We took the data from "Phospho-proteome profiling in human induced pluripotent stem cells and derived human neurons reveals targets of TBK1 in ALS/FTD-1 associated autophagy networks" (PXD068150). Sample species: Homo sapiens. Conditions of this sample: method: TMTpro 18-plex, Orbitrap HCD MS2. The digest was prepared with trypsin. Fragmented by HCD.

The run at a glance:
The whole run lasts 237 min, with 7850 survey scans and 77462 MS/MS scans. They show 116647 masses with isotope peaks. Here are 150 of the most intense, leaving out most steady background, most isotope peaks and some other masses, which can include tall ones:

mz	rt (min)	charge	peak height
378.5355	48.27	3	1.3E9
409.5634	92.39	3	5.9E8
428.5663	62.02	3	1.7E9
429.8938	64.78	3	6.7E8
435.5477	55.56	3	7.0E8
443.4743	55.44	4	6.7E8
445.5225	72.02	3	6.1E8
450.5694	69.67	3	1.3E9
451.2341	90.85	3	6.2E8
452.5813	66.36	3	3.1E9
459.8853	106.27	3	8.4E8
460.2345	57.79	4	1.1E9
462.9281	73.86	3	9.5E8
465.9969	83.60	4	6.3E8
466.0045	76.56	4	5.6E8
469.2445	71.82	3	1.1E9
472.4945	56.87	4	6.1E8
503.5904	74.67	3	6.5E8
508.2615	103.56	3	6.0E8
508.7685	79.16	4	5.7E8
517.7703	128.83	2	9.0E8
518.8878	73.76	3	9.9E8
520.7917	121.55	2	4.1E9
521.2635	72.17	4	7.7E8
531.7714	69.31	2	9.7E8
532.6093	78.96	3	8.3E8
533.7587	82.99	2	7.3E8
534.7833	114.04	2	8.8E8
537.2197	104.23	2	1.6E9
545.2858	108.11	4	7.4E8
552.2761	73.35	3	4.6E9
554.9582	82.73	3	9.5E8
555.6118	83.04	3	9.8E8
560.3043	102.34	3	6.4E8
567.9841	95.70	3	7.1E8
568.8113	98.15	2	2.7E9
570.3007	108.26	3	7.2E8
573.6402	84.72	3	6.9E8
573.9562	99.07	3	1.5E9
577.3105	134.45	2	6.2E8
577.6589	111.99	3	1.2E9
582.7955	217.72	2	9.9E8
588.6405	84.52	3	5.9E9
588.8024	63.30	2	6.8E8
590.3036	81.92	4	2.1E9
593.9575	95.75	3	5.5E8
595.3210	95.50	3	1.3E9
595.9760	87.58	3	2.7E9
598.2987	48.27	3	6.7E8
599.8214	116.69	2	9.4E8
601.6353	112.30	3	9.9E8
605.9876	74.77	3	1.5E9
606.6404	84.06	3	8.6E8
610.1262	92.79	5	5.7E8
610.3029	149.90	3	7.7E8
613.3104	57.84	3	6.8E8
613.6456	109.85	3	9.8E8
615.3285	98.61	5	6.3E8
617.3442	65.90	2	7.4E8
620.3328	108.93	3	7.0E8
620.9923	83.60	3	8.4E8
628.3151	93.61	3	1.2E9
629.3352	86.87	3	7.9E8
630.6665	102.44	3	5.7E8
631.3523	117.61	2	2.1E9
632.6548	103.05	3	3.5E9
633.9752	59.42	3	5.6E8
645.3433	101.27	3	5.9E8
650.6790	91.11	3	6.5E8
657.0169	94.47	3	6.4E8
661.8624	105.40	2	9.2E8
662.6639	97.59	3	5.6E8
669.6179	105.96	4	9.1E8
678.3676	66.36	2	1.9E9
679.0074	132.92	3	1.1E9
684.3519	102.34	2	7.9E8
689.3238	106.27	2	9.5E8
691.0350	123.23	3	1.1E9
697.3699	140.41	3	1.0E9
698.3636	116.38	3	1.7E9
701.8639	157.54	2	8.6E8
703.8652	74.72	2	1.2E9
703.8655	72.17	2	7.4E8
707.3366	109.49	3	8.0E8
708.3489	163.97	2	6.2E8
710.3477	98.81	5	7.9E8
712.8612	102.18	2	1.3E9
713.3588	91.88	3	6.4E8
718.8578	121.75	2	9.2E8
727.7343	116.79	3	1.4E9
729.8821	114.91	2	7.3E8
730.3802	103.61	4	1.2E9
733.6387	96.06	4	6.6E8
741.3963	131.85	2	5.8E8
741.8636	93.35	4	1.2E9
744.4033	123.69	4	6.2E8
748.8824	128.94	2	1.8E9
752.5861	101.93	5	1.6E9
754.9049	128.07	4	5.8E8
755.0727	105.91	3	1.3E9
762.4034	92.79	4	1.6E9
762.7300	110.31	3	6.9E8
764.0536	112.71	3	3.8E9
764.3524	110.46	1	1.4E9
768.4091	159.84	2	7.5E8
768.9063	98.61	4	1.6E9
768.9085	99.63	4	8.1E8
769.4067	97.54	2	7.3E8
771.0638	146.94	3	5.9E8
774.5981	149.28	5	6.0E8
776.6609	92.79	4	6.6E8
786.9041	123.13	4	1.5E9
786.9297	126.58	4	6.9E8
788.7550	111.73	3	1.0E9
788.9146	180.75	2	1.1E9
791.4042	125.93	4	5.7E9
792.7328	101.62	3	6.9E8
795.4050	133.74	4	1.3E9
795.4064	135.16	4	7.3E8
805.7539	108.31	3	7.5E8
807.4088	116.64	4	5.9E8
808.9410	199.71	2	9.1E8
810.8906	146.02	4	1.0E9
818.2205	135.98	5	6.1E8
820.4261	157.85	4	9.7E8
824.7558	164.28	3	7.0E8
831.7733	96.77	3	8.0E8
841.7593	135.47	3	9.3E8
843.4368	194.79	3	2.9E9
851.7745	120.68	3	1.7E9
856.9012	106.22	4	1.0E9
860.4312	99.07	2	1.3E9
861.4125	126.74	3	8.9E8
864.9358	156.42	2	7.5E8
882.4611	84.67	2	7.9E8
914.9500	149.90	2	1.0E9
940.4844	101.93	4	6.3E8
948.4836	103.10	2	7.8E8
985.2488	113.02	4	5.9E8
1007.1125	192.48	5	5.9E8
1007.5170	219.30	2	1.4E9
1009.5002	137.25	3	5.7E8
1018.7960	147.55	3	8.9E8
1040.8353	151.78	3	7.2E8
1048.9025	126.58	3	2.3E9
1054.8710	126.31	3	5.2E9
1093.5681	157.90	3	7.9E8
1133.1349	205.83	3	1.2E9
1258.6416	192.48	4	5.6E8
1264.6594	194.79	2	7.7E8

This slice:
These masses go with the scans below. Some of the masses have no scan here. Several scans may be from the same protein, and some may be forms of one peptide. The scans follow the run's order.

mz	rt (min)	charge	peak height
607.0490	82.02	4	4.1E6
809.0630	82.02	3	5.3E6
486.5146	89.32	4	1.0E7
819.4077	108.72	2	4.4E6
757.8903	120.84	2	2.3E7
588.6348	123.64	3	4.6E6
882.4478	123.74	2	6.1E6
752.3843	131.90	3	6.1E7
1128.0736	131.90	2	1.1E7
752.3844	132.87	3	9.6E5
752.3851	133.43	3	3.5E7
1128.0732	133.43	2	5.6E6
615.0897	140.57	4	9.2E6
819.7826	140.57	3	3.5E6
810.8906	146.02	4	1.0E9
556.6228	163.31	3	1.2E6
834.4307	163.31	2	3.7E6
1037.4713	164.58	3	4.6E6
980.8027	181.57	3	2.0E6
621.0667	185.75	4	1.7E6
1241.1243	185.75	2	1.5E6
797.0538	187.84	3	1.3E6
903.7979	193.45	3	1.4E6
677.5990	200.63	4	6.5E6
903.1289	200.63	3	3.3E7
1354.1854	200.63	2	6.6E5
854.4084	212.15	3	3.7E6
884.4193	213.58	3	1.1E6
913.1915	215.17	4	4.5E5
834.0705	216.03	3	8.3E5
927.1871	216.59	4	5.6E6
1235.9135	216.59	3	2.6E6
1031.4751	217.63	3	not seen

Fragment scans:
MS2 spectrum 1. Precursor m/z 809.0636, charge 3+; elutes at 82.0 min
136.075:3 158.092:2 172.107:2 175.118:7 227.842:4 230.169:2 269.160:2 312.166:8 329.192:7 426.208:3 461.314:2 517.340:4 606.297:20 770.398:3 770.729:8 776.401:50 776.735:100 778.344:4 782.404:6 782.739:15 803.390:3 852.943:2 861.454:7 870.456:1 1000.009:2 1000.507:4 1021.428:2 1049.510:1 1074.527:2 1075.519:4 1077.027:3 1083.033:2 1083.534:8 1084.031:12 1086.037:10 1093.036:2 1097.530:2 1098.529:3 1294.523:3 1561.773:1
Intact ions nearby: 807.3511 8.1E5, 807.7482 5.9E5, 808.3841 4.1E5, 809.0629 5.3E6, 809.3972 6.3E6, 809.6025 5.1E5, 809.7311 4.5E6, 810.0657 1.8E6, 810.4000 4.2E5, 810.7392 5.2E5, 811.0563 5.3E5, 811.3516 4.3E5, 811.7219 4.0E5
ID: (tmtpro)-RK(tmtpro)AS(ph)GSENEGDYNPGR
Assignment confidence: 0.99
Other contenders: none in contention
Peak labels:
ion	m/z
Y immonium	136.075
y1-NH3	158.092
y1	175.118
y3-NH3	312.166
y3	329.192
y4-NH3	426.208
b1	461.314
b4-H3PO4 2+	517.340
y5	606.297
precursor-H3PO4 3+	776.401
precursor-H3PO4 3+ 13C	776.735
y7	778.344
precursor-NH3 3+	803.390
b11-H3PO4 2+	861.454
b13-H3PO4 2+	1000.009
b13-H3PO4 2+ 13C	1000.507
y9	1021.428
b14 2+	1097.530
y12	1294.523

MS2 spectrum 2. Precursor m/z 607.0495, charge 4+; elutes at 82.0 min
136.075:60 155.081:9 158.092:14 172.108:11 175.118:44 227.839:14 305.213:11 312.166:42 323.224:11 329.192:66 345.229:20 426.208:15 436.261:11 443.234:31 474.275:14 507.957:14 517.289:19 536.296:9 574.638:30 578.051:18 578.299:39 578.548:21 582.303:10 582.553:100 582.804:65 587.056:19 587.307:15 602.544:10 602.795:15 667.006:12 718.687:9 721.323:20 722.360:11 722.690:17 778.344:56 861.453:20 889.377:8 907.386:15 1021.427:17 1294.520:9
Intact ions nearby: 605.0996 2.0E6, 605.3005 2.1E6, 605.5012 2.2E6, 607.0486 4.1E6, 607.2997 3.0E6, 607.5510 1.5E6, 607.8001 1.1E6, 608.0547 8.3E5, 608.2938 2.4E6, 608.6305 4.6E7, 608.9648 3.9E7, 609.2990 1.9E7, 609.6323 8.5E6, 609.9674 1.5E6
The same neutral mass as scan 1, at another charge and at about the same time. The peaks in common include that scan's y1, y3, y7, y9 and y12.
ID: (tmtpro)-RK(tmtpro)AS(ph)GSENEGDYNPGR
Assignment confidence: 0.85
Other contenders: (tmtpro)-RK(tmtpro)ASGS(ph)ENEGDYNPGR (0.10)
Too few site-determining ions to place the modification firmly.
Peak labels (top candidate):
ion	m/z
Y immonium	136.075
int(PG)	155.081
y1-NH3	158.092
y1	175.118
cleaved tag	305.213
y3-NH3	312.166
y3	329.192
y4-NH3	426.208
y4	443.234
precursor-H3PO4 4+	582.553
precursor-H3PO4 4+ 13C	582.804
precursor-H2O 4+	602.544
precursor-NH3 4+	602.795
y6	721.323
y7	778.344
b11-H3PO4 2+	861.453
y8-H2O	889.377
y8	907.386
y9	1021.427
y12	1294.520

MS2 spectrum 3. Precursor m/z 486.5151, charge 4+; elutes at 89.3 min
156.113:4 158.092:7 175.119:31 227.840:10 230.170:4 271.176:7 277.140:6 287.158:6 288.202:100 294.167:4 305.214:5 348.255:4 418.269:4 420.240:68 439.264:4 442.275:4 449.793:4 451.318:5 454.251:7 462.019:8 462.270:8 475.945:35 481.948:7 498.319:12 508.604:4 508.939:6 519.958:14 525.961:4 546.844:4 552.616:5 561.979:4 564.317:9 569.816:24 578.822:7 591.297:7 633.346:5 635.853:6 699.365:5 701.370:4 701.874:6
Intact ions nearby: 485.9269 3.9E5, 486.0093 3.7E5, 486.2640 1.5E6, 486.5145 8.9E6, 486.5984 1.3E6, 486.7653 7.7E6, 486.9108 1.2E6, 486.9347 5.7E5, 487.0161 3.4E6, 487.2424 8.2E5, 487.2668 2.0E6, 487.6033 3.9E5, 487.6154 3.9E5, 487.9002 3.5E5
ID: (tmtpro)-DHRLS(ph)DK(tmtpro)DLR
Assignment confidence: 0.90
Other contenders: none in contention
Peak labels:
ion	m/z
y1-NH3	158.092
y1	175.119
y2-NH3	271.176
y2	288.202
int(HR)	294.167
cleaved tag	305.214
y4 2+	418.269
b1	420.240
precursor-H3PO4 4+	462.019
precursor-H3PO4 4+ 13C	462.270
y9 3+	508.604
y9 3+ 13C	508.939
b8 3+	552.616

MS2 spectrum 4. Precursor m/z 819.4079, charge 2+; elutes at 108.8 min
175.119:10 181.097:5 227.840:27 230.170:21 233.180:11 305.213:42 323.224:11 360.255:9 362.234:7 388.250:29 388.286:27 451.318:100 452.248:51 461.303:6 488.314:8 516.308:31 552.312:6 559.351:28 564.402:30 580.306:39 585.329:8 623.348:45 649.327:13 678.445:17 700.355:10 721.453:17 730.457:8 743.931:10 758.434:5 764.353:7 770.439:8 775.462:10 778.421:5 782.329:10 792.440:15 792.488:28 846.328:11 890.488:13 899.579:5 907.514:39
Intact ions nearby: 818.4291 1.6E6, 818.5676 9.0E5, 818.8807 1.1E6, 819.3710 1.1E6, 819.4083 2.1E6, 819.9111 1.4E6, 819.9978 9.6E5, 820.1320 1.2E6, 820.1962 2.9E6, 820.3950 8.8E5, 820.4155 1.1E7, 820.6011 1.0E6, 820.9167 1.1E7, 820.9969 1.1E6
ID: (tmtpro)-M(ox)QC(triox)DNNIK(tmtpro)
Assignment confidence: 0.90
Other contenders: none in contention
Peak labels:
ion	m/z
cleaved tag	305.213
y1	451.318
b1	452.248
b2-CH4SO	516.308
a2	552.312
y2	564.402
b2	580.306
y3	678.445
y4-NH3	775.462
b4-CH4SO	782.329
y4	792.488
b4	846.328
y5-NH3	890.488
y5	907.514

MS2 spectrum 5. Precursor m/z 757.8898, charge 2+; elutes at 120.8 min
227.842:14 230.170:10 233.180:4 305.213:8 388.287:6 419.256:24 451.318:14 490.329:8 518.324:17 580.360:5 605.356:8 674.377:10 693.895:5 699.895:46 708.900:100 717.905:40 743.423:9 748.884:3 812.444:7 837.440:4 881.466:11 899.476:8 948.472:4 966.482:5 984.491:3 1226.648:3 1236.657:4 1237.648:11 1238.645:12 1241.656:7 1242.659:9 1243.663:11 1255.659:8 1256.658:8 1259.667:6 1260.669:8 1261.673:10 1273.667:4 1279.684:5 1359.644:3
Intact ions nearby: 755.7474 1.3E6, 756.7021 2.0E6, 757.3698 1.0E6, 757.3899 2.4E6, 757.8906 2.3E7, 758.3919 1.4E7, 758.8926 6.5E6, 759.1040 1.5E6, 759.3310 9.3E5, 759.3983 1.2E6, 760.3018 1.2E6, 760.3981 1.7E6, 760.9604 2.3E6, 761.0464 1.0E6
ID: (tmtpro)-NVSS(ph)YEK(tmtpro)
Assignment confidence: 0.98
Other contenders: none in contention
Peak labels:
ion	m/z
cleaved tag	305.213
b1	419.256
y1	451.318
a2	490.329
b2	518.324
y2	580.360
b3	605.356
b4-H3PO4	674.377
precursor-H3PO4 2+	708.900
y3	743.423
precursor-H2O 2+	748.884
y4-H3PO4	812.444
b5-H3PO4	837.440
y5-H3PO4	899.476
b6-H3PO4	966.482

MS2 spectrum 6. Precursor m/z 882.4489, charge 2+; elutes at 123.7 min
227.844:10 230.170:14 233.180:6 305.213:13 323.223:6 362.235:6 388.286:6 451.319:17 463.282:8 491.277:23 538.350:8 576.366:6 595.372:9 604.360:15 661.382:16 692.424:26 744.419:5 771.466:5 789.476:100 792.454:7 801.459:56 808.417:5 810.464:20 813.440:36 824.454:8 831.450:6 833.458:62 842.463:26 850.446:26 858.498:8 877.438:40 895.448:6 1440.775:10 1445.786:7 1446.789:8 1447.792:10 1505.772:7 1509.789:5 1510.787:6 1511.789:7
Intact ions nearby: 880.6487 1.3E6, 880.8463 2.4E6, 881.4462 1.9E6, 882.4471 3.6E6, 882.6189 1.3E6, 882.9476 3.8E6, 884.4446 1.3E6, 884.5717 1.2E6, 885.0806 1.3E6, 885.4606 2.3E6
ID: (tmtpro)-GELGM(ox)S(ph)PPGSK(tmtpro)
Assignment confidence: 0.99
Other contenders: none in contention
Peak labels:
ion	m/z
cleaved tag	305.213
b1	362.235
y1	451.319
a2	463.282
b2	491.277
y2	538.350
a3	576.366
y3	595.372
b3	604.360
b4	661.382
y4	692.424
b5-CH4SO	744.419
y5-H2O	771.466
y5	789.476
b5	808.417
precursor-H3PO4 2+	833.458
precursor-CH4SO 2+	850.446
y6-H3PO4	858.498
b6-H3PO4	877.438

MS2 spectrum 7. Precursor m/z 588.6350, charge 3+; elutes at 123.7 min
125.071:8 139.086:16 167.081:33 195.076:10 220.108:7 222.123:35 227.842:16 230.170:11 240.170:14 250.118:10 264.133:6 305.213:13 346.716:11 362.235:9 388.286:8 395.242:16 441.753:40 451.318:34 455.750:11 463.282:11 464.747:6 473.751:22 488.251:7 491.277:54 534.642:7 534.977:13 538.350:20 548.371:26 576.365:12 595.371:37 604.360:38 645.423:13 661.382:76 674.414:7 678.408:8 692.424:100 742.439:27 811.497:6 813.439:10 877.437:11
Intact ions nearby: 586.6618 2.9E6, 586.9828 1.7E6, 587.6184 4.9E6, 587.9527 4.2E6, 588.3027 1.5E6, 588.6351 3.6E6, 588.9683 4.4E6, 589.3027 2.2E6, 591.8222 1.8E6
Same neutral mass as scan 6, in a different charge state and at about the same time. Recurring here: that scan's b1, b2, b3, b4, y1, y2, y3 and y4.
ID: (tmtpro)-GELGM(ox)S(ph)PPGSK(tmtpro)
Assignment confidence: 0.99
Other contenders: none in contention
Peak labels:
ion	m/z
cleaved tag	305.213
y4 2+	346.716
b1	362.235
y5 2+	395.242
y1	451.318
a2	463.282
b2	491.277
y2	538.350
a3	576.365
y3	595.371
b3	604.360
b4	661.382
y4-H2O	674.414
y4	692.424
b6-H3PO4	877.437

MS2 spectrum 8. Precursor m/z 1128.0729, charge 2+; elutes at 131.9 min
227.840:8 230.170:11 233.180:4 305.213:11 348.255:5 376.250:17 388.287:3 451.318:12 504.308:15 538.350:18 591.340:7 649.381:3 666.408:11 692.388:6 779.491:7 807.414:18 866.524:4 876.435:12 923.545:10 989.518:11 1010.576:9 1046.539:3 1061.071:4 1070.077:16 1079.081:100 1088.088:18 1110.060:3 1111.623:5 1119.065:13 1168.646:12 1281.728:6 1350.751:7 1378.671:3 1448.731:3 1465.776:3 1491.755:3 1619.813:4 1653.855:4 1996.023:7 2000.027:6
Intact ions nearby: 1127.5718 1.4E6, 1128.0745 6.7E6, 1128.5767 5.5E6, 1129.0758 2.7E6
ID: (tmtpro)-AQSTDS(ph)LGTSGSLQSK(tmtpro)
Assignment confidence: 0.99
Other contenders: none in contention
Peak labels:
ion	m/z
cleaved tag	305.213
a1	348.255
b1	376.250
y1	451.318
b2	504.308
y2	538.350
b3	591.340
y3-NH3	649.381
y3	666.408
b4	692.388
y4	779.491
b5	807.414
y5	866.524
y6	923.545
b7-H3PO4	989.518
y7	1010.576
b8-H3PO4	1046.539
precursor-H3PO4 2+	1079.081
y8	1111.623
precursor-H2O 2+	1119.065
y9	1168.646
y10	1281.728
y11-H3PO4	1350.751
b12-H3PO4	1378.671
y11	1448.731
y12-H3PO4	1465.776
b13-H3PO4	1491.755
b14-H3PO4	1619.813
y14-H3PO4	1653.855

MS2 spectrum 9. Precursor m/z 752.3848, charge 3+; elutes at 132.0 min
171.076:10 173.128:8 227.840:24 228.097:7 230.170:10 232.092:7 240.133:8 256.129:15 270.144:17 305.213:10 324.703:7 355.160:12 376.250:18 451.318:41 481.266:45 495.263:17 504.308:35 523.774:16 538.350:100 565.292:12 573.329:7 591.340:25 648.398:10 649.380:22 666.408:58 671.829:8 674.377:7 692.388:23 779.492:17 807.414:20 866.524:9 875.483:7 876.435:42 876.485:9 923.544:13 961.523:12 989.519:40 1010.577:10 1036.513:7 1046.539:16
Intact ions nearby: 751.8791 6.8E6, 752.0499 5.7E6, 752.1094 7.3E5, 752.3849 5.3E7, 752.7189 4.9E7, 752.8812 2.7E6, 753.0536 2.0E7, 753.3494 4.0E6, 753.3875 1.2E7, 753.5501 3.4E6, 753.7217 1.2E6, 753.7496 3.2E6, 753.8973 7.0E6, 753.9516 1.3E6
The same neutral mass as scan 8, at another charge and at about the same time. Shared peaks include scan 8's b5, y1, y2, y3, y4, y5, y6 and y7.
ID: (tmtpro)-AQSTDS(ph)LGTSGSLQSK(tmtpro)
Assignment confidence: 0.99
Other contenders: none in contention
Peak labels:
ion	m/z
int(SGS)	232.092
cleaved tag	305.213
y3-H2O 2+	324.703
b1	376.250
y1	451.318
b2	504.308
y2	538.350
b3-H2O	573.329
b3	591.340
y3-H2O	648.398
y3-NH3	649.380
y3	666.408
b4-H2O	674.377
b4	692.388
y4	779.492
b5	807.414
y5	866.524
y6	923.544
b7-H3PO4	989.519
y7	1010.577
b8-H3PO4	1046.539

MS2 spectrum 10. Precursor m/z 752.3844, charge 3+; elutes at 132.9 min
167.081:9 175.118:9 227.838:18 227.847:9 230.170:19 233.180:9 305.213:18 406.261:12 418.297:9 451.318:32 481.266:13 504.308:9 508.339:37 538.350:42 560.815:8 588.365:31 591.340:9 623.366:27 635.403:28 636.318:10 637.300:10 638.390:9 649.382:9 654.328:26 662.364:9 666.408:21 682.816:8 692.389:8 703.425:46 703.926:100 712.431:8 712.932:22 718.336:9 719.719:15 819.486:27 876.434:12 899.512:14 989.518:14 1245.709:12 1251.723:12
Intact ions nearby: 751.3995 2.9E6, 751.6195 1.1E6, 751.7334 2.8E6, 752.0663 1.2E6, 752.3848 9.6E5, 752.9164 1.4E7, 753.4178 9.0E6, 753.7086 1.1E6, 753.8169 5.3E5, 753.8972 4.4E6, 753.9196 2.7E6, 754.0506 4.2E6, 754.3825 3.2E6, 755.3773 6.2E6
Same neutral mass as scan 8, at another charge. The peaks in common include scan 8's b2, b3, b4, y1, y2 and y3.
ID: (tmtpro)-AQSTDS(ph)LGTSGSLQSK(tmtpro)
Assignment confidence: 0.65
Other contenders: (tmtpro)-AQSTDSLGTS(ph)GSLQSK(tmtpro) (0.10); (tmtpro)-AQSTDSLGTSGS(ph)LQSK(tmtpro) (0.05); (tmtpro)-AQSTDSLGT(ph)SGSLQSK(tmtpro) (0.05)
Too few site-determining ions to place the modification firmly.
Peak labels (top candidate):
ion	m/z
cleaved tag	305.213
y1	451.318
b2	504.308
y2	538.350
b3	591.340
y3-NH3	649.382
y3	666.408
b4	692.389
precursor-H3PO4 3+	719.719
b7-H3PO4	989.518

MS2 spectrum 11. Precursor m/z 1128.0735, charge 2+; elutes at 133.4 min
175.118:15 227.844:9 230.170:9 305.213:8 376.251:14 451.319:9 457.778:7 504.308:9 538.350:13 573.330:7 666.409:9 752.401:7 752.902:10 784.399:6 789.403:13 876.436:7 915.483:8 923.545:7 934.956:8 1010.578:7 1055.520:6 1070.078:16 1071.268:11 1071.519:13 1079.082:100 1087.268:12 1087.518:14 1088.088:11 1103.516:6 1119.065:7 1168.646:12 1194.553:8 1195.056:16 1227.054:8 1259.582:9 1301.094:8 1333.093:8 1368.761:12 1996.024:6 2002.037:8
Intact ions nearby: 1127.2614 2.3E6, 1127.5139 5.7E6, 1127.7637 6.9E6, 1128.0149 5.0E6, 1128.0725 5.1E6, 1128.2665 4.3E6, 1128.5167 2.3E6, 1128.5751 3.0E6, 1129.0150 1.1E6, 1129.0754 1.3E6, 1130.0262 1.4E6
The same neutral mass as scan 9, in a different charge state. A modification may sit on another residue here, which would move the fragments between the two sites. The peaks in common include scan 9's b1, b2, y1, y2, y3, y6 and y7.
ID: (tmtpro)-AQS(ph)TDSLGTSGSLQSK(tmtpro)
Assignment confidence: 0.90
Other contenders: (tmtpro)-AQST(ph)DSLGTSGSLQSK(tmtpro) (0.10)
Too few site-determining ions to place the modification firmly.
Peak labels (top candidate):
ion	m/z
cleaved tag	305.213
b1	376.251
y1	451.319
b2	504.308
y2	538.350
b3-H3PO4	573.330
y3	666.409
b5-H3PO4	789.403
y6	923.545
y7	1010.578
precursor-H3PO4 2+	1079.082
precursor-H2O 2+	1119.065
y9	1168.646
y11	1368.761

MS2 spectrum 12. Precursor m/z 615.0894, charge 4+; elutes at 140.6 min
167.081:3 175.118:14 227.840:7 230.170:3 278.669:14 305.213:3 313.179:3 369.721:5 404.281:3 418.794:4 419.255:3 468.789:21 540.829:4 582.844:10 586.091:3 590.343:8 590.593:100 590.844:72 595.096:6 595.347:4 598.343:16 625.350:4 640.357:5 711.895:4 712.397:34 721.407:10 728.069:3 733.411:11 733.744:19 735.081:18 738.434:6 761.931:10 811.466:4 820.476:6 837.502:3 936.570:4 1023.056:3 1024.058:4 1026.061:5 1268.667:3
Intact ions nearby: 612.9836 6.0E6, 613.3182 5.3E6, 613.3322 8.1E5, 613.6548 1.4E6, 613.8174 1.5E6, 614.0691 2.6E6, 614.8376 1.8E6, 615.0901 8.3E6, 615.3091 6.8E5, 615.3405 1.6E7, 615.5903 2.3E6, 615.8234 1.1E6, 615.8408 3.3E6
ID: (tmtpro)-VK(tmtpro)EDDLDVVLS(ph)PQRR
Assignment confidence: 0.99
Other contenders: none in contention
Peak labels:
ion	m/z
y1	175.118
y4 2+	278.669
cleaved tag	305.213
y5-H3PO4 2+	313.179
y6-H3PO4 2+	369.721
b1	404.281
b2 2+	418.794
y7-H3PO4 2+	419.255
y8-H3PO4 2+	468.789
b4 2+	540.829
y10-H3PO4 2+	582.844
precursor-H3PO4 4+	590.593
precursor-H3PO4 4+ 13C	590.844
b5 2+	598.343
y5-H3PO4	625.350
y11-H3PO4 2+	640.357
b7 2+	712.397
y6-H3PO4	738.434
b8 2+	761.931
b9 2+	811.466
y7-H3PO4	837.502
y8-H3PO4	936.570

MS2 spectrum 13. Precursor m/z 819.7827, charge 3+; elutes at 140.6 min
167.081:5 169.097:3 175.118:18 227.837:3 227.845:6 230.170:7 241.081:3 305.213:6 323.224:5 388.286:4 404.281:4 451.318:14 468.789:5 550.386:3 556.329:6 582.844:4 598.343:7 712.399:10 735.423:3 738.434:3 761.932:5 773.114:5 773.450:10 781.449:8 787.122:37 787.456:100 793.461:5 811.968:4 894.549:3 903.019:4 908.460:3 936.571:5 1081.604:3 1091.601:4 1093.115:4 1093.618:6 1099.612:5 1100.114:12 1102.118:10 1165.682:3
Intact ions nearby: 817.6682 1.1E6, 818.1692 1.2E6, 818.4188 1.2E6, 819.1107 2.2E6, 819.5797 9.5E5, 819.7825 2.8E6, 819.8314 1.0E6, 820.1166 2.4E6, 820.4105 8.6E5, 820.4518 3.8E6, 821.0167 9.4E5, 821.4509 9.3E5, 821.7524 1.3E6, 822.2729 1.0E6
Same neutral mass as scan 12, in a different charge state and at about the same time. Shared peaks include scan 12's b1, b5 2+, b7 2+, b8 2+ and y1.
ID: (tmtpro)-VK(tmtpro)EDDLDVVLS(ph)PQRR
Assignment confidence: 0.99
Other contenders: none in contention
Peak labels:
ion	m/z
y1	175.118
cleaved tag	305.213
b1	404.281
y8-H3PO4 2+	468.789
y4	556.329
y10-H3PO4 2+	582.844
b5 2+	598.343
b7 2+	712.399
y6-H3PO4	738.434
b8 2+	761.932
precursor-H3PO4 3+	787.122
precursor-H3PO4 3+ 13C	787.456
y8-H3PO4	936.571
b14-H3PO4 2+	1093.115
b14-H3PO4 2+ 13C	1093.618

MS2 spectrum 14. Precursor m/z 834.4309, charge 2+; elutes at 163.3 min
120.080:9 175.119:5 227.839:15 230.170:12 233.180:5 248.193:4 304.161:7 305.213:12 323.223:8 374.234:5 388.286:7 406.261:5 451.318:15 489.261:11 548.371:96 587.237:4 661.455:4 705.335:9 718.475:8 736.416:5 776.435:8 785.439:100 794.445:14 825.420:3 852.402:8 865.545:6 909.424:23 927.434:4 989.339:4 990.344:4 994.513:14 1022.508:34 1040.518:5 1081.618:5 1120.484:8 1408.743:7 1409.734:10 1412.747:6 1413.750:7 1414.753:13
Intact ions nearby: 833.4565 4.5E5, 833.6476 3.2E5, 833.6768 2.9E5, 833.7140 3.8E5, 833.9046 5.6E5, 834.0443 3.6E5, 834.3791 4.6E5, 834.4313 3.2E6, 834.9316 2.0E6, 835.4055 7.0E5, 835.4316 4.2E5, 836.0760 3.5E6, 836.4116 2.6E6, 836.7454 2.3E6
ID: (tmtpro)-S(ph)DSEFGIPK(tmtpro)
Assignment confidence: 0.99
Other contenders: none in contention
Peak labels:
ion	m/z
F immonium	120.080
cleaved tag	305.213
y1	451.318
b2-H3PO4	489.261
y2	548.371
b2	587.237
y3	661.455
b4-H3PO4	705.335
y4	718.475
precursor-H3PO4 2+	785.439
precursor-H2O 2+	825.420
b5-H3PO4	852.402
y5	865.545
b6-H3PO4	909.424
b7-H3PO4	1022.508
y7	1081.618
b7	1120.484

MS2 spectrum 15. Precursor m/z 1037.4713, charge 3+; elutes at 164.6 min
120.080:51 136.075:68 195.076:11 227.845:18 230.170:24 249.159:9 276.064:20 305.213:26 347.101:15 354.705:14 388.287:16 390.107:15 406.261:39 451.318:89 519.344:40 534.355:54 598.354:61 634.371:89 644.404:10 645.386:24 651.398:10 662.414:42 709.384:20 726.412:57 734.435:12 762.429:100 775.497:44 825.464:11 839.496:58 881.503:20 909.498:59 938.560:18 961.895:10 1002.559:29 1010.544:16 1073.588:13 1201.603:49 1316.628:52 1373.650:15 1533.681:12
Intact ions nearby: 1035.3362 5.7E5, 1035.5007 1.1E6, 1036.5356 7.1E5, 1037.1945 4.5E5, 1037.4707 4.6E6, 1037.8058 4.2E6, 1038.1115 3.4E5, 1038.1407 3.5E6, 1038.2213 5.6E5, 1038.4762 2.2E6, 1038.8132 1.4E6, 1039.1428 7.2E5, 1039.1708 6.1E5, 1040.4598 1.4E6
ID: (tmtpro)-TIDQFEYDGC(cam)DNC(cam)DAYLQM(ox)K(tmtpro)
Assignment confidence: 0.99
Other contenders: none in contention
Peak labels:
ion	m/z
F immonium	120.080
Y immonium	136.075
int(C(cam)D)	276.064
cleaved tag	305.213
int(C(cam)DA)	347.101
int(C(cam)DN)	390.107
b1	406.261
y1	451.318
b2	519.344
y2-CH4SO	534.355
y2	598.354
b3	634.371
y3-CH4SO	662.414
y3-NH3	709.384
y3	726.412
a4	734.435
b4	762.429
y4-CH4SO	775.497
y4	839.496
a5	881.503
b5	909.498
y5-CH4SO	938.560
y5	1002.559
y6	1073.588
b7	1201.603
b8	1316.628
b9	1373.650
b10	1533.681

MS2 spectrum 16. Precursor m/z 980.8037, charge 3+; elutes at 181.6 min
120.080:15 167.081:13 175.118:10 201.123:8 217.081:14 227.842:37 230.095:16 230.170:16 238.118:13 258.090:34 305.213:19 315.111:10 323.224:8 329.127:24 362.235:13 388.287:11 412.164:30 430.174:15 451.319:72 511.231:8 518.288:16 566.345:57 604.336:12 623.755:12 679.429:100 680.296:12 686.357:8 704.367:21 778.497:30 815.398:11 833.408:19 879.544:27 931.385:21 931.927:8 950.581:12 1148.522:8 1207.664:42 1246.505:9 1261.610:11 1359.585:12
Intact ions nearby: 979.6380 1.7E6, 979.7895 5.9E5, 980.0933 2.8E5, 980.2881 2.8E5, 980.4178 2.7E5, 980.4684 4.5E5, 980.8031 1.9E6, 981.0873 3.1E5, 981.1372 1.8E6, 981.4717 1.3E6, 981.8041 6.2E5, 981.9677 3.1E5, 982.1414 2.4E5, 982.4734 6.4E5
ID: (tmtpro)-GSS(ph)WESNNLSADTPC(cam)ATVLDK(tmtpro)
Assignment confidence: 0.65
Other contenders: (tmtpro)-GS(ph)SWESNNLSADTPC(cam)ATVLDK(tmtpro) (0.35)
Too few site-determining ions to place the modification firmly.
Peak labels (top candidate):
ion	m/z
int(LS)	201.123
int(ES)	217.081
int(PC(cam)-CO)	230.095
int(PC(cam))	258.090
cleaved tag	305.213
int(PC(cam)A)	329.127
b1	362.235
int(TPC(cam)A)	430.174
y1	451.319
b3-H3PO4	518.288
y2	566.345
y8 2+	604.336
y3	679.429
b4-H3PO4	704.367
y4	778.497
b5-H3PO4	833.408
y5	879.544
b5	931.385
y6	950.581
b8-H3PO4	1148.522
y8	1207.664
b8	1246.505
b9-H3PO4	1261.610
b9	1359.585

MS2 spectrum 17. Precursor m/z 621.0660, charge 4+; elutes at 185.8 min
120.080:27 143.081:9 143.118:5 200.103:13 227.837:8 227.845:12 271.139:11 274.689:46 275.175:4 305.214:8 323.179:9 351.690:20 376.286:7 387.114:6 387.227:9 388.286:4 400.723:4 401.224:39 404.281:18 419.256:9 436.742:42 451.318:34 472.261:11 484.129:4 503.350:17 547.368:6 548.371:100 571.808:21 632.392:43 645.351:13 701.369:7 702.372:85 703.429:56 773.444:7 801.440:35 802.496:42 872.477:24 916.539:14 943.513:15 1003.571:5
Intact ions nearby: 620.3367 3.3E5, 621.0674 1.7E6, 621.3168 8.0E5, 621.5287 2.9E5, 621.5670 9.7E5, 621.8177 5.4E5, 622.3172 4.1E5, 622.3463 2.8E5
ID: (tmtpro)-VVEAVNSDSDS(ph)EFGIPK(tmtpro)
Assignment confidence: 0.50
Other contenders: (tmtpro)-VVEAVNSDS(ph)DSEFGIPK(tmtpro) (0.45)
Too few site-determining ions to place the modification firmly.
Peak labels (top candidate):
ion	m/z
F immonium	120.080
y2 2+	274.689
cleaved tag	305.214
a1	376.286
b1	404.281
y1	451.318
b2	503.350
y2	548.371
b3	632.392
b4	703.429
b5	802.496
b6	916.539
b7	1003.571

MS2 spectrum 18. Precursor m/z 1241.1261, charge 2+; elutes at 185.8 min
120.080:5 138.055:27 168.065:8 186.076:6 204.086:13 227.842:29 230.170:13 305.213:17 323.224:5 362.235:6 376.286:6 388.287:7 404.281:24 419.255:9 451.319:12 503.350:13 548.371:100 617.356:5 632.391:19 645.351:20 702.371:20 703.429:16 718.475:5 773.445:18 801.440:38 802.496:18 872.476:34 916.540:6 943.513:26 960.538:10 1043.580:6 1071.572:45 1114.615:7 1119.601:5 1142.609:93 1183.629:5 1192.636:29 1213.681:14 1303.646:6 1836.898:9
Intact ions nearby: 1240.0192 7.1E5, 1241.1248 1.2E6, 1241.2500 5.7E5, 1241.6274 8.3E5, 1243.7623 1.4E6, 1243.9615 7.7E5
ID: (tmtpro)-VVEAVNS(ph)DSDSEFGIPK(tmtpro)
Assignment confidence: 0.50
Other contenders: (tmtpro)-VVEAVNSDS(ph)DSEFGIPK(tmtpro) (0.30); (tmtpro)-VVEAVNSDSDS(ph)EFGIPK(tmtpro) (0.20)
Too few site-determining ions to place the modification firmly.
Peak labels (top candidate):
ion	m/z
F immonium	120.080
cleaved tag	305.213
a1	376.286
b1	404.281
y1	451.319
b2	503.350
y2	548.371
b3	632.391
b4	703.429
y4	718.475
b5	802.496
b6	916.540

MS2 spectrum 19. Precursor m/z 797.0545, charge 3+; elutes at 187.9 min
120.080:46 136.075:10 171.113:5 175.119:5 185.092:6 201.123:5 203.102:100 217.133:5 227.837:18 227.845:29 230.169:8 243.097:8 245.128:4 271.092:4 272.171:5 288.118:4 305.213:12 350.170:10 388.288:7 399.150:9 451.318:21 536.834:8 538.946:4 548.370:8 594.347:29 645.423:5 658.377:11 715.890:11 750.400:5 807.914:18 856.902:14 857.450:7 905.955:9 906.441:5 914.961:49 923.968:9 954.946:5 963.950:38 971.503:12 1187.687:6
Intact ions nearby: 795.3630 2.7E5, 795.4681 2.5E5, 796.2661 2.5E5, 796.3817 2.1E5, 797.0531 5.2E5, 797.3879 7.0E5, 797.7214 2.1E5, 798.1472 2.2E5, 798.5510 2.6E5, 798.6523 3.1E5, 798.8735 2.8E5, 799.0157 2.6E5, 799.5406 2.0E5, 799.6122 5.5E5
ID: (tmtpro)-K(tmtpro)TSFDQDS(ph)DVDIFPS
Assignment confidence: 0.99
Other contenders: none in contention
Peak labels:
ion	m/z
F immonium	120.080
y2-H2O	185.092
y2	203.102
int(FP-CO)	217.133
int(FP)	245.128
cleaved tag	305.213
y3	350.170
b4 2+	536.834
b5 2+	594.347
b6 2+	658.377
b7 2+	715.890
b8-H3PO4 2+	750.400
b9-H3PO4 2+	807.914
b9 2+	856.902
b10-H3PO4 2+	857.450
b10 2+	906.441
b11-H3PO4 2+	914.961
b11-H2O 2+	954.946
b11 2+	963.950
b12-H3PO4 2+	971.503
b5	1187.687

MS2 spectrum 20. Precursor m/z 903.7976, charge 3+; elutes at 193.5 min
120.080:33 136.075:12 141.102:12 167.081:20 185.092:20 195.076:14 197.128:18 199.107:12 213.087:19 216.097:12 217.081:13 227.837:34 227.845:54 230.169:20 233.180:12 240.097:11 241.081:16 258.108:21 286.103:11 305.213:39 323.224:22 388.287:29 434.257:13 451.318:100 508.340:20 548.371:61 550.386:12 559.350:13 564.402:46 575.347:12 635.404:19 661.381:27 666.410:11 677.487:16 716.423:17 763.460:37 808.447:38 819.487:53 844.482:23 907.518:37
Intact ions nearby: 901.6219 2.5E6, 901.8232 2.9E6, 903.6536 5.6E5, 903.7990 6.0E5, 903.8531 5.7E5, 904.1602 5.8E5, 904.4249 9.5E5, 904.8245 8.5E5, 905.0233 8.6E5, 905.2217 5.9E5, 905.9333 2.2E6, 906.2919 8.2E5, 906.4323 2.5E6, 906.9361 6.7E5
ID: (tmtpro)-ELNFVTDS(ph)VEQELPSSPK(tmtpro) isolated at M+2
Assignment confidence: 0.65
Other contenders: (tmtpro)-ELNFVT(ph)DSVEQELPSSPK(tmtpro) isolated at M+2 (0.20)
Too few site-determining ions to place the modification firmly.
Peak labels (top candidate):
ion	m/z
F immonium	120.080
cleaved tag	305.213
b1	434.257
y1	451.318
y2	548.371
y3	635.404
b3	661.381
b4	808.447
y5	819.487
b5	907.518

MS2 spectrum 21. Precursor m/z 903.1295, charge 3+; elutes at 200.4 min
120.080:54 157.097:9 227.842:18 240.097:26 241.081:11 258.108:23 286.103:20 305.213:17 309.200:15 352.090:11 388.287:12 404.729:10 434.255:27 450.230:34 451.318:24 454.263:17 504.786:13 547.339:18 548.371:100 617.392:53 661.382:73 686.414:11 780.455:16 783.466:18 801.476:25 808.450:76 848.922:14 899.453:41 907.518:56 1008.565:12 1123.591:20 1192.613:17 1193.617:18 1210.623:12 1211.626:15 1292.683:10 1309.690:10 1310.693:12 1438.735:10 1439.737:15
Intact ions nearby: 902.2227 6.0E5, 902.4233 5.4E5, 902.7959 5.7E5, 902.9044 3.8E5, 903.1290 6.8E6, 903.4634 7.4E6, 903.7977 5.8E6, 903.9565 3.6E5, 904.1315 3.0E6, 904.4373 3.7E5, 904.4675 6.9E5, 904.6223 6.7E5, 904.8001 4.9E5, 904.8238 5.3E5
ID: (tmtpro)-ELNFVTDSVEQELPSS(ph)PK(tmtpro)
Assignment confidence: 0.99
Other contenders: none in contention
Peak labels:
ion	m/z
F immonium	120.080
int(EQ-H2O)	240.097
int(EQ)	258.108
cleaved tag	305.213
y3-H3PO4 2+	309.200
int(PSS(ph))	352.090
b1	434.255
y5 2+	450.230
y1	451.318
b2	547.339
y2	548.371
y3-H3PO4	617.392
b3	661.382
a4	780.455
y5-H3PO4	801.476
b4	808.450
y5	899.453
b5	907.518
b6	1008.565
b7	1123.591
b8-H2O	1192.613
b8-H2O 13C	1193.617
b8	1210.623
b8 13C	1211.626
b9	1309.690
b9 13C	1310.693
b10	1438.735
b10 13C	1439.737

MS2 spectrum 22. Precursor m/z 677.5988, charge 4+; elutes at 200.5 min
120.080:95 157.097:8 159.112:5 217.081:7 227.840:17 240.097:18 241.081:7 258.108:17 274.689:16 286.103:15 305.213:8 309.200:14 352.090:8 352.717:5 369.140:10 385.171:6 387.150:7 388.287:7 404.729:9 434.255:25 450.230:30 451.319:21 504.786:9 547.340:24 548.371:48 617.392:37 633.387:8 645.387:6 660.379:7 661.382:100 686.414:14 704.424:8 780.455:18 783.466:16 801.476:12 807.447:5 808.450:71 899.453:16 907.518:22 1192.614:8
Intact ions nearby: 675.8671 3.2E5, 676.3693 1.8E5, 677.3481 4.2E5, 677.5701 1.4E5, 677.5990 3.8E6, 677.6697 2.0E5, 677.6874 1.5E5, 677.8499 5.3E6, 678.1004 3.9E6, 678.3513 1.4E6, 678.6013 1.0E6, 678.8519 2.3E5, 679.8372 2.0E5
The same neutral mass as scan 21, at another charge and at about the same time. Recurring here: that scan's b2, b3, b4, b5, y1, y2, y5 and y5 2+.
ID: (tmtpro)-ELNFVTDSVEQELPSS(ph)PK(tmtpro)
Assignment confidence: 0.99
Other contenders: none in contention
Peak labels:
ion	m/z
F immonium	120.080
int(TD)	217.081
int(EQ-H2O)	240.097
int(EQ)	258.108
y2 2+	274.689
cleaved tag	305.213
y3-H3PO4 2+	309.200
int(PSS(ph))	352.090
y4-H3PO4 2+	352.717
int(EQE-H2O)	369.140
int(EQE)	387.150
b1	434.255
y5 2+	450.230
y1	451.319
b2	547.340
y2	548.371
y3-H3PO4	617.392
a3	633.387
b3	661.382
y4-H3PO4	704.424
a4	780.455
y5-H3PO4	801.476
b4	808.450
y5	899.453
b5	907.518
b8-H2O	1192.614

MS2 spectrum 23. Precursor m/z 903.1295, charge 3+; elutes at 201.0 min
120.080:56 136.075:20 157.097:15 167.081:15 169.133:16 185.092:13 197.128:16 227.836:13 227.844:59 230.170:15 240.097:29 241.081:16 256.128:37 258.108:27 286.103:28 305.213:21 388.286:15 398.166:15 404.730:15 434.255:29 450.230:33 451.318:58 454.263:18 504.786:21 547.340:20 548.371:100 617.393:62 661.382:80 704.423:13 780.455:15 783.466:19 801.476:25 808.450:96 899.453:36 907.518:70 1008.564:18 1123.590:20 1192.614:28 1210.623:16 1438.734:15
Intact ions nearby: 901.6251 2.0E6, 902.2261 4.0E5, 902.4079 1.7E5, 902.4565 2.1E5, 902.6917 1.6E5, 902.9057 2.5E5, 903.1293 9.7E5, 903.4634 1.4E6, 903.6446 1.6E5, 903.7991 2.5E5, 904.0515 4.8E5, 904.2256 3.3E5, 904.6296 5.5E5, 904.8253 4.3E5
The same precursor as scan 21. Recurring here: that scan's b6, b7, b8, b10, y1, y2, y5 and y5 2+.
ID: (tmtpro)-ELNFVTDSVEQELPSS(ph)PK(tmtpro)
Assignment confidence: 0.98
Other contenders: none in contention
Peak labels:
ion	m/z
F immonium	120.080
int(PS-CO)	157.097
int(PS-H2O)	167.081
int(PS)	185.092
int(EQ-H2O)	240.097
int(EQ)	258.108
cleaved tag	305.213
b1	434.255
y5 2+	450.230
y1	451.318
b2	547.340
y2	548.371
y3-H3PO4	617.393
b3	661.382
y4-H3PO4	704.423
a4	780.455
y5-H3PO4	801.476
b4	808.450
y5	899.453
b5	907.518
b6	1008.564
b7	1123.590
b8-H2O	1192.614
b8	1210.623
b10	1438.734

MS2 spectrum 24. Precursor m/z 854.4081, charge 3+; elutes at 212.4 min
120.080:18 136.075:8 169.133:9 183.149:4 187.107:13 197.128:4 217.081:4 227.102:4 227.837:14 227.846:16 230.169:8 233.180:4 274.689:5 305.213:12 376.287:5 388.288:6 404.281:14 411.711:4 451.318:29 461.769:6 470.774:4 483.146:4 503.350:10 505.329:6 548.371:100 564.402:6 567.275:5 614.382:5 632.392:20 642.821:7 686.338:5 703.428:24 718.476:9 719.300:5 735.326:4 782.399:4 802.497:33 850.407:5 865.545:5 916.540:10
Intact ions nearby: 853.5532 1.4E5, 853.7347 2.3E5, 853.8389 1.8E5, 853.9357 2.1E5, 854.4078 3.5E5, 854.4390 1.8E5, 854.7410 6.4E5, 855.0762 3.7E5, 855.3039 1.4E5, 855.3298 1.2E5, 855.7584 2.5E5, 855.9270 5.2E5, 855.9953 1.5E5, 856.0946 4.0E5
ID: (tmtpro)-VVEAVNSDS(ph)DS(ph)EFGIPK(tmtpro)
Assignment confidence: 0.35
Other contenders: (tmtpro)-VVEAVNS(ph)DS(ph)DSEFGIPK(tmtpro) (0.30); (tmtpro)-VVEAVNS(ph)DSDS(ph)EFGIPK(tmtpro) (0.30)
Too few site-determining ions to place the modification firmly.
Peak labels (top candidate):
ion	m/z
F immonium	120.080
y2 2+	274.689
cleaved tag	305.213
a1	376.287
b1	404.281
y1	451.318
b2	503.350
y2	548.371
b3-H2O	614.382
b3	632.392
b4	703.428
y4	718.476
b5	802.497
y5	865.545
b6	916.540

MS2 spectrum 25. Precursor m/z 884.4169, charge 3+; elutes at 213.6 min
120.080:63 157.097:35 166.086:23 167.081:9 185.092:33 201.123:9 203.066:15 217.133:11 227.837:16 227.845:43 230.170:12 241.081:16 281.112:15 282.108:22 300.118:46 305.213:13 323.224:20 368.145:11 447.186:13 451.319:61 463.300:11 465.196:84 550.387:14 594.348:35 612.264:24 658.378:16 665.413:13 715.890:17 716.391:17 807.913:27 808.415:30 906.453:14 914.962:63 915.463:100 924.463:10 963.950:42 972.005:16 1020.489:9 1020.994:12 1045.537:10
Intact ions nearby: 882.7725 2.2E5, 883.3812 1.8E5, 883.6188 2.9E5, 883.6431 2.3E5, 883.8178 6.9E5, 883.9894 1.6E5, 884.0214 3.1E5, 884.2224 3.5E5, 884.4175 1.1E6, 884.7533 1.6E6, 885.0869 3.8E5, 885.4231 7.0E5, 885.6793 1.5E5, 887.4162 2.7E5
Relative to scan 19, this peptide measures about 262.09 Da heavier. Recurring here: that scan's b5 2+, b6 2+, b7 2+ and b11 2+. Moved by the same mass: scan 19's y2 to 465.196 (y4 here), y3 to 612.264 (y5 here).
ID: (tmtpro)-K(tmtpro)TSFDQDS(ph)DVDIFPSDF
Assignment confidence: 0.99
Other contenders: none in contention
Peak labels:
ion	m/z
F immonium	120.080
int(PS-CO)	157.097
y1	166.086
int(PS-H2O)	167.081
int(PS)	185.092
int(SD)	203.066
y2	281.112
int(PSD-H2O)	282.108
int(PSD)	300.118
cleaved tag	305.213
y3	368.145
y4-H2O	447.186
b3 2+	463.300
y4	465.196
b5 2+	594.348
y5	612.264
b6 2+	658.378
b7 2+	715.890
b7 2+ 13C	716.391
b9-H3PO4 2+	807.913
b9-H3PO4 2+ 13C	808.415
b11-H3PO4 2+	914.962
b11-H3PO4 2+ 13C	915.463
b11 2+	963.950
b12 2+	1020.489
b12 2+ 13C	1020.994

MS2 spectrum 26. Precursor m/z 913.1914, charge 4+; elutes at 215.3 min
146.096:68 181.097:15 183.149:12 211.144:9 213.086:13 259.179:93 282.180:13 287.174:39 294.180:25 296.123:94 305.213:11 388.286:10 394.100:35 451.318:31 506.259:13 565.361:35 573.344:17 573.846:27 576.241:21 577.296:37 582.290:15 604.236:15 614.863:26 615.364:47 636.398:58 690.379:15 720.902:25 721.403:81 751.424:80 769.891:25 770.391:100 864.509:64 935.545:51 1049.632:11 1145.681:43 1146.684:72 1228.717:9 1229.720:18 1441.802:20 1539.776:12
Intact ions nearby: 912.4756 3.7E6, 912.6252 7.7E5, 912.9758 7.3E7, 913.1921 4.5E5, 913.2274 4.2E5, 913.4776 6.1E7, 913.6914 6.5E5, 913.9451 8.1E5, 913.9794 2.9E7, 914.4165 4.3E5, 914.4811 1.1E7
ID: unknown

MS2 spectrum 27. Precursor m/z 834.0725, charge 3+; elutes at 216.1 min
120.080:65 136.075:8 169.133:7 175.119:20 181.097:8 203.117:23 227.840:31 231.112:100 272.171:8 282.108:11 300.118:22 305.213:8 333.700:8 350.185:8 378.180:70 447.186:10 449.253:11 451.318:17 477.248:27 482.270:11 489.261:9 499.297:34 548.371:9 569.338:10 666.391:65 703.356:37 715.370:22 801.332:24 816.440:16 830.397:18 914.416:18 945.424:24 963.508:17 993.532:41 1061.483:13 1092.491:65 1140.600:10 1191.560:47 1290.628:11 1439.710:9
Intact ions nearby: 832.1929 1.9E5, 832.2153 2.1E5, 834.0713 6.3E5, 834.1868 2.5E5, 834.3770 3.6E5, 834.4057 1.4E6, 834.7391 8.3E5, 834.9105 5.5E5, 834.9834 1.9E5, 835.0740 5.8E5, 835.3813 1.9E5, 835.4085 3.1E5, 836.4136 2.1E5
ID: (tmtpro)-S(ph)DVDIFPSDFPTEPPSLPR
Assignment confidence: 0.99
Other contenders: none in contention
Peak labels:
ion	m/z
F immonium	120.080
y1	175.119
y2	272.171
int(PSD-H2O)	282.108
int(PSD)	300.118
cleaved tag	305.213
y6 2+	333.700
int(FPSD)	447.186
b2-H3PO4	489.261
y5	569.338
y6	666.391
b4-H3PO4	703.356
b4	801.332
b5-H3PO4	816.440
b5	914.416
b6-H3PO4	963.508
y9	993.532
b6	1061.483
y10	1140.600
y13	1439.710

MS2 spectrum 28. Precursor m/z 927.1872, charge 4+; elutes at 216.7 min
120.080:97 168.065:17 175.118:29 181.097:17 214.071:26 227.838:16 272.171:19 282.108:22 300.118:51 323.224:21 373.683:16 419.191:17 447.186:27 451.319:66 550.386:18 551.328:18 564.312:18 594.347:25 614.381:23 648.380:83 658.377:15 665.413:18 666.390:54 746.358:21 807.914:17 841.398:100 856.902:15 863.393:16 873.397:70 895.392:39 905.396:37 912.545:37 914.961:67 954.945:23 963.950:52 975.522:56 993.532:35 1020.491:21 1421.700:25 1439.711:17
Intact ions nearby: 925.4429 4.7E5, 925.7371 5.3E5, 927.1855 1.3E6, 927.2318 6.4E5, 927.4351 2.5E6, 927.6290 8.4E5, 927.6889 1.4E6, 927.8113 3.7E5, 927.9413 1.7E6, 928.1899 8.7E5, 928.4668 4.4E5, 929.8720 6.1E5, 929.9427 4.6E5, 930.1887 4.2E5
Compared with scan 25, this peptide measures about 1054.49 Da heavier. Recurring here: scan 25's b5 2+, b6 2+, b11 2+ and b12 2+.
ID: (tmtpro)-K(tmtpro)TSFDQDS(ph)DVDIFPSDFPTEPPS(ph)LPR
Assignment confidence: 0.85
Other contenders: none in contention
Peak labels:
ion	m/z
F immonium	120.080
y1	175.118
y2	272.171
int(PSD-H2O)	282.108
int(PSD)	300.118
y6 2+	373.683
int(FPSD)	447.186
y5-H3PO4	551.328
b5 2+	594.347
y6-H3PO4	648.380
b6 2+	658.377
y6	746.358
b9-H3PO4 2+	807.914
b9 2+	856.902
b11-H3PO4 2+	914.961
b11-H2O 2+	954.945
b11 2+	963.950
y9-H3PO4	975.522
b12 2+	1020.491
y13-H3PO4	1421.700

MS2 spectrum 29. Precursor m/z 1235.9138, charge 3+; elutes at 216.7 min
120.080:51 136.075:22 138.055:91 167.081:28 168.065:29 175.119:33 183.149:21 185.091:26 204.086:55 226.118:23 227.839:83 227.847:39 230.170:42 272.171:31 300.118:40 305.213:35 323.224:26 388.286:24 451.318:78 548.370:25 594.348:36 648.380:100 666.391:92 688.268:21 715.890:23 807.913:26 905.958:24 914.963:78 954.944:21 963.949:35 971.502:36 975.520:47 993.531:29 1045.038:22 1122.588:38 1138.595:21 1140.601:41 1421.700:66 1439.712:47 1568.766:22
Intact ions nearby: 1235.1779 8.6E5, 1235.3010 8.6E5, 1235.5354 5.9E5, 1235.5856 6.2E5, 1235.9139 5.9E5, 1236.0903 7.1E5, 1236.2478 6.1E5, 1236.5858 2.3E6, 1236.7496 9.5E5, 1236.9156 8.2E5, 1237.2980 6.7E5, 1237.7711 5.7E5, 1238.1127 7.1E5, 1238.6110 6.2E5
Same neutral mass as scan 28, at another charge and at about the same time. A modification may sit on another residue here, which would move the fragments between the two sites. Recurring here: scan 28's b5 2+, b11 2+, y1 and y2.
ID: (tmtpro)-K(tmtpro)TSFDQDS(ph)DVDIFPS(ph)DFPTEPPSLPR
Assignment confidence: 0.50
Other contenders: (tmtpro)-K(tmtpro)TSFDQDS(ph)DVDIFPSDFPT(ph)EPPSLPR (0.30); (tmtpro)-K(tmtpro)TSFDQDS(ph)DVDIFPSDFPTEPPS(ph)LPR (0.10)
Too few site-determining ions to place the modification firmly.
Peak labels (top candidate):
ion	m/z
F immonium	120.080
int(PS-H2O)	167.081
y1	175.119
int(PS)	185.091
y2	272.171
cleaved tag	305.213
b5 2+	594.348
y6-H2O	648.380
y6	666.391
b7 2+	715.890
b9-H3PO4 2+	807.913
b11-H3PO4 2+	914.963
b11-H2O 2+	954.944
b11 2+	963.949
b12-H3PO4 2+	971.502
y9-H2O	975.520
y9	993.531
b13-H3PO4 2+	1045.038
y10-H2O	1122.588
y10	1140.601
y13-H3PO4	1421.700
y14-H3PO4	1568.766

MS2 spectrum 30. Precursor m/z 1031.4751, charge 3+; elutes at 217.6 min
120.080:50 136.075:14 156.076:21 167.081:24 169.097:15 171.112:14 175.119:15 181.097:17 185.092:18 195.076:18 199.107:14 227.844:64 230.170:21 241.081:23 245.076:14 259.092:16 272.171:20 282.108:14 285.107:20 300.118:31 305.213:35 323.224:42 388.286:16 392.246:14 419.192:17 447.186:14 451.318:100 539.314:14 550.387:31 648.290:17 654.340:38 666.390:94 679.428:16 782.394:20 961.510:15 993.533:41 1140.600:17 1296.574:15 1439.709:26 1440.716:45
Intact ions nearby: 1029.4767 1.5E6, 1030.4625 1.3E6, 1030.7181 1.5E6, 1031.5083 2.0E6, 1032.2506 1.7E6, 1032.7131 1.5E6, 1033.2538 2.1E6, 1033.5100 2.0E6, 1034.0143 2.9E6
Relative to scan 27, this peptide measures about 592.21 Da heavier. The peaks in common include scan 27's y1, y2, y6, y9, y10 and y13.
ID: (tmtpro)-SFDQDS(ph)DVDIFPSDFPTEPPSLPR
Assignment confidence: 0.90
Other contenders: none in contention
Peak labels:
ion	m/z
F immonium	120.080
y1	175.119
y2	272.171
int(PSD-H2O)	282.108
int(PSD)	300.118
cleaved tag	305.213
b1	392.246
int(FPSD)	447.186
b2	539.314
b3	654.340
y6	666.390
b4	782.394
y9	993.533
y10	1140.600
y13	1439.709
y13 13C	1440.716

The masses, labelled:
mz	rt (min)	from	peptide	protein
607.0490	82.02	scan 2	(tmtpro)-RK(tmtpro)AS(ph)GSENEGDYNPGR (site uncertain)	TOP2B
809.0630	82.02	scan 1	(tmtpro)-RK(tmtpro)AS(ph)GSENEGDYNPGR	TOP2B
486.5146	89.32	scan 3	(tmtpro)-DHRLS(ph)DK(tmtpro)DLR	EIF4ENIF1
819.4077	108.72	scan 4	(tmtpro)-M(ox)QC(triox)DNNIK(tmtpro)	SGO2
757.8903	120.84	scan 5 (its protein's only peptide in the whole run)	(tmtpro)-NVSS(ph)YEK(tmtpro)	PACSIN2 (rests on one peptide)
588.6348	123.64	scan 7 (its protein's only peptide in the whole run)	(tmtpro)-GELGM(ox)S(ph)PPGSK(tmtpro)	CBX2 (rests on one peptide)
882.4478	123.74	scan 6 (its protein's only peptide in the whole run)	(tmtpro)-GELGM(ox)S(ph)PPGSK(tmtpro)	CBX2 (rests on one peptide)
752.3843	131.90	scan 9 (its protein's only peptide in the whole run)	(tmtpro)-AQSTDS(ph)LGTSGSLQSK(tmtpro)	RABEP1 (rests on one peptide)
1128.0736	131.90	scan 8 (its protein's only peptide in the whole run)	(tmtpro)-AQSTDS(ph)LGTSGSLQSK(tmtpro)	RABEP1 (rests on one peptide)
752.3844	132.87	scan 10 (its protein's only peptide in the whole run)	(tmtpro)-AQSTDS(ph)LGTSGSLQSK(tmtpro) (site uncertain)	RABEP1 (rests on one peptide)
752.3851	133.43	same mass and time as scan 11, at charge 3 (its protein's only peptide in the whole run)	(tmtpro)-AQS(ph)TDSLGTSGSLQSK(tmtpro) (site uncertain)	RABEP1 (rests on one peptide)
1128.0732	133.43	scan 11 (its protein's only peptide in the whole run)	(tmtpro)-AQS(ph)TDSLGTSGSLQSK(tmtpro) (site uncertain)	RABEP1 (rests on one peptide)
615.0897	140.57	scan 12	(tmtpro)-VK(tmtpro)EDDLDVVLS(ph)PQRR	EIF4ENIF1
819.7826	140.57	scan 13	(tmtpro)-VK(tmtpro)EDDLDVVLS(ph)PQRR	EIF4ENIF1
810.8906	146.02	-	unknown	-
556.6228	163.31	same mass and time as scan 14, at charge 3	(tmtpro)-S(ph)DSEFGIPK(tmtpro)	TOP2B
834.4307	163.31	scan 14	(tmtpro)-S(ph)DSEFGIPK(tmtpro)	TOP2B
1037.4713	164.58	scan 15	(tmtpro)-TIDQFEYDGC(cam)DNC(cam)DAYLQM(ox)K(tmtpro)	SUPT4H1
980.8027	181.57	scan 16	(tmtpro)-GSS(ph)WESNNLSADTPC(cam)ATVLDK(tmtpro) (site uncertain)	SGO2
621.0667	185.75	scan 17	(tmtpro)-VVEAVNSDSDS(ph)EFGIPK(tmtpro) (site uncertain)	TOP2B
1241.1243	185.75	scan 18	(tmtpro)-VVEAVNS(ph)DSDSEFGIPK(tmtpro) (site uncertain)	TOP2B
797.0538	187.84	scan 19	(tmtpro)-K(tmtpro)TSFDQDS(ph)DVDIFPS	TOP2B
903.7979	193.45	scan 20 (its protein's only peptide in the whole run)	(tmtpro)-ELNFVTDS(ph)VEQELPSSPK(tmtpro) isolated at M+2 (site uncertain)	CEP76 (rests on one peptide)
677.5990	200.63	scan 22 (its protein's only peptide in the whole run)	(tmtpro)-ELNFVTDSVEQELPSS(ph)PK(tmtpro)	CEP76 (rests on one peptide)
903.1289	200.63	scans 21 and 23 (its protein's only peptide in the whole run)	(tmtpro)-ELNFVTDSVEQELPSS(ph)PK(tmtpro)	CEP76 (rests on one peptide)
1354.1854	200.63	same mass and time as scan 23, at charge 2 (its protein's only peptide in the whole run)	(tmtpro)-ELNFVTDSVEQELPSS(ph)PK(tmtpro)	CEP76 (rests on one peptide)
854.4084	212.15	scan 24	(tmtpro)-VVEAVNSDS(ph)DS(ph)EFGIPK(tmtpro) (site uncertain)	TOP2B
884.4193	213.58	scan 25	(tmtpro)-K(tmtpro)TSFDQDS(ph)DVDIFPSDF	TOP2B
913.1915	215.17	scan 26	unknown	-
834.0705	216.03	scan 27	(tmtpro)-S(ph)DVDIFPSDFPTEPPSLPR	TOP2B
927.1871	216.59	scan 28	(tmtpro)-K(tmtpro)TSFDQDS(ph)DVDIFPSDFPTEPPS(ph)LPR	TOP2B
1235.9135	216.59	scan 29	(tmtpro)-K(tmtpro)TSFDQDS(ph)DVDIFPS(ph)DFPTEPPSLPR (site uncertain)	TOP2B
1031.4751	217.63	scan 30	(tmtpro)-SFDQDS(ph)DVDIFPSDFPTEPPSLPR	TOP2B

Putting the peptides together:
- Scans 1, 2, 14, 17, 18, 19, 24, 25, 27, 28, 29 and 30: 8 peptides of DNA topoisomerase 2-beta (TOP2B, Q02880). These scans cover residues 1516-1532, 1547-1562 and 1574-1599 of its 1626 residues.
- Scans 3, 12 and 13: 2 peptides of Eukaryotic translation initiation factor 4E transporter (EIF4ENIF1, Q9NRA8). These scans cover residues 105-119 and 169-178 of its 985 residues.
- Scans 4 and 16: 2 peptides of Shugoshin 2 (SGO2, Q562F6). These scans cover residues 174-181 and 277-297 of its 1265 residues.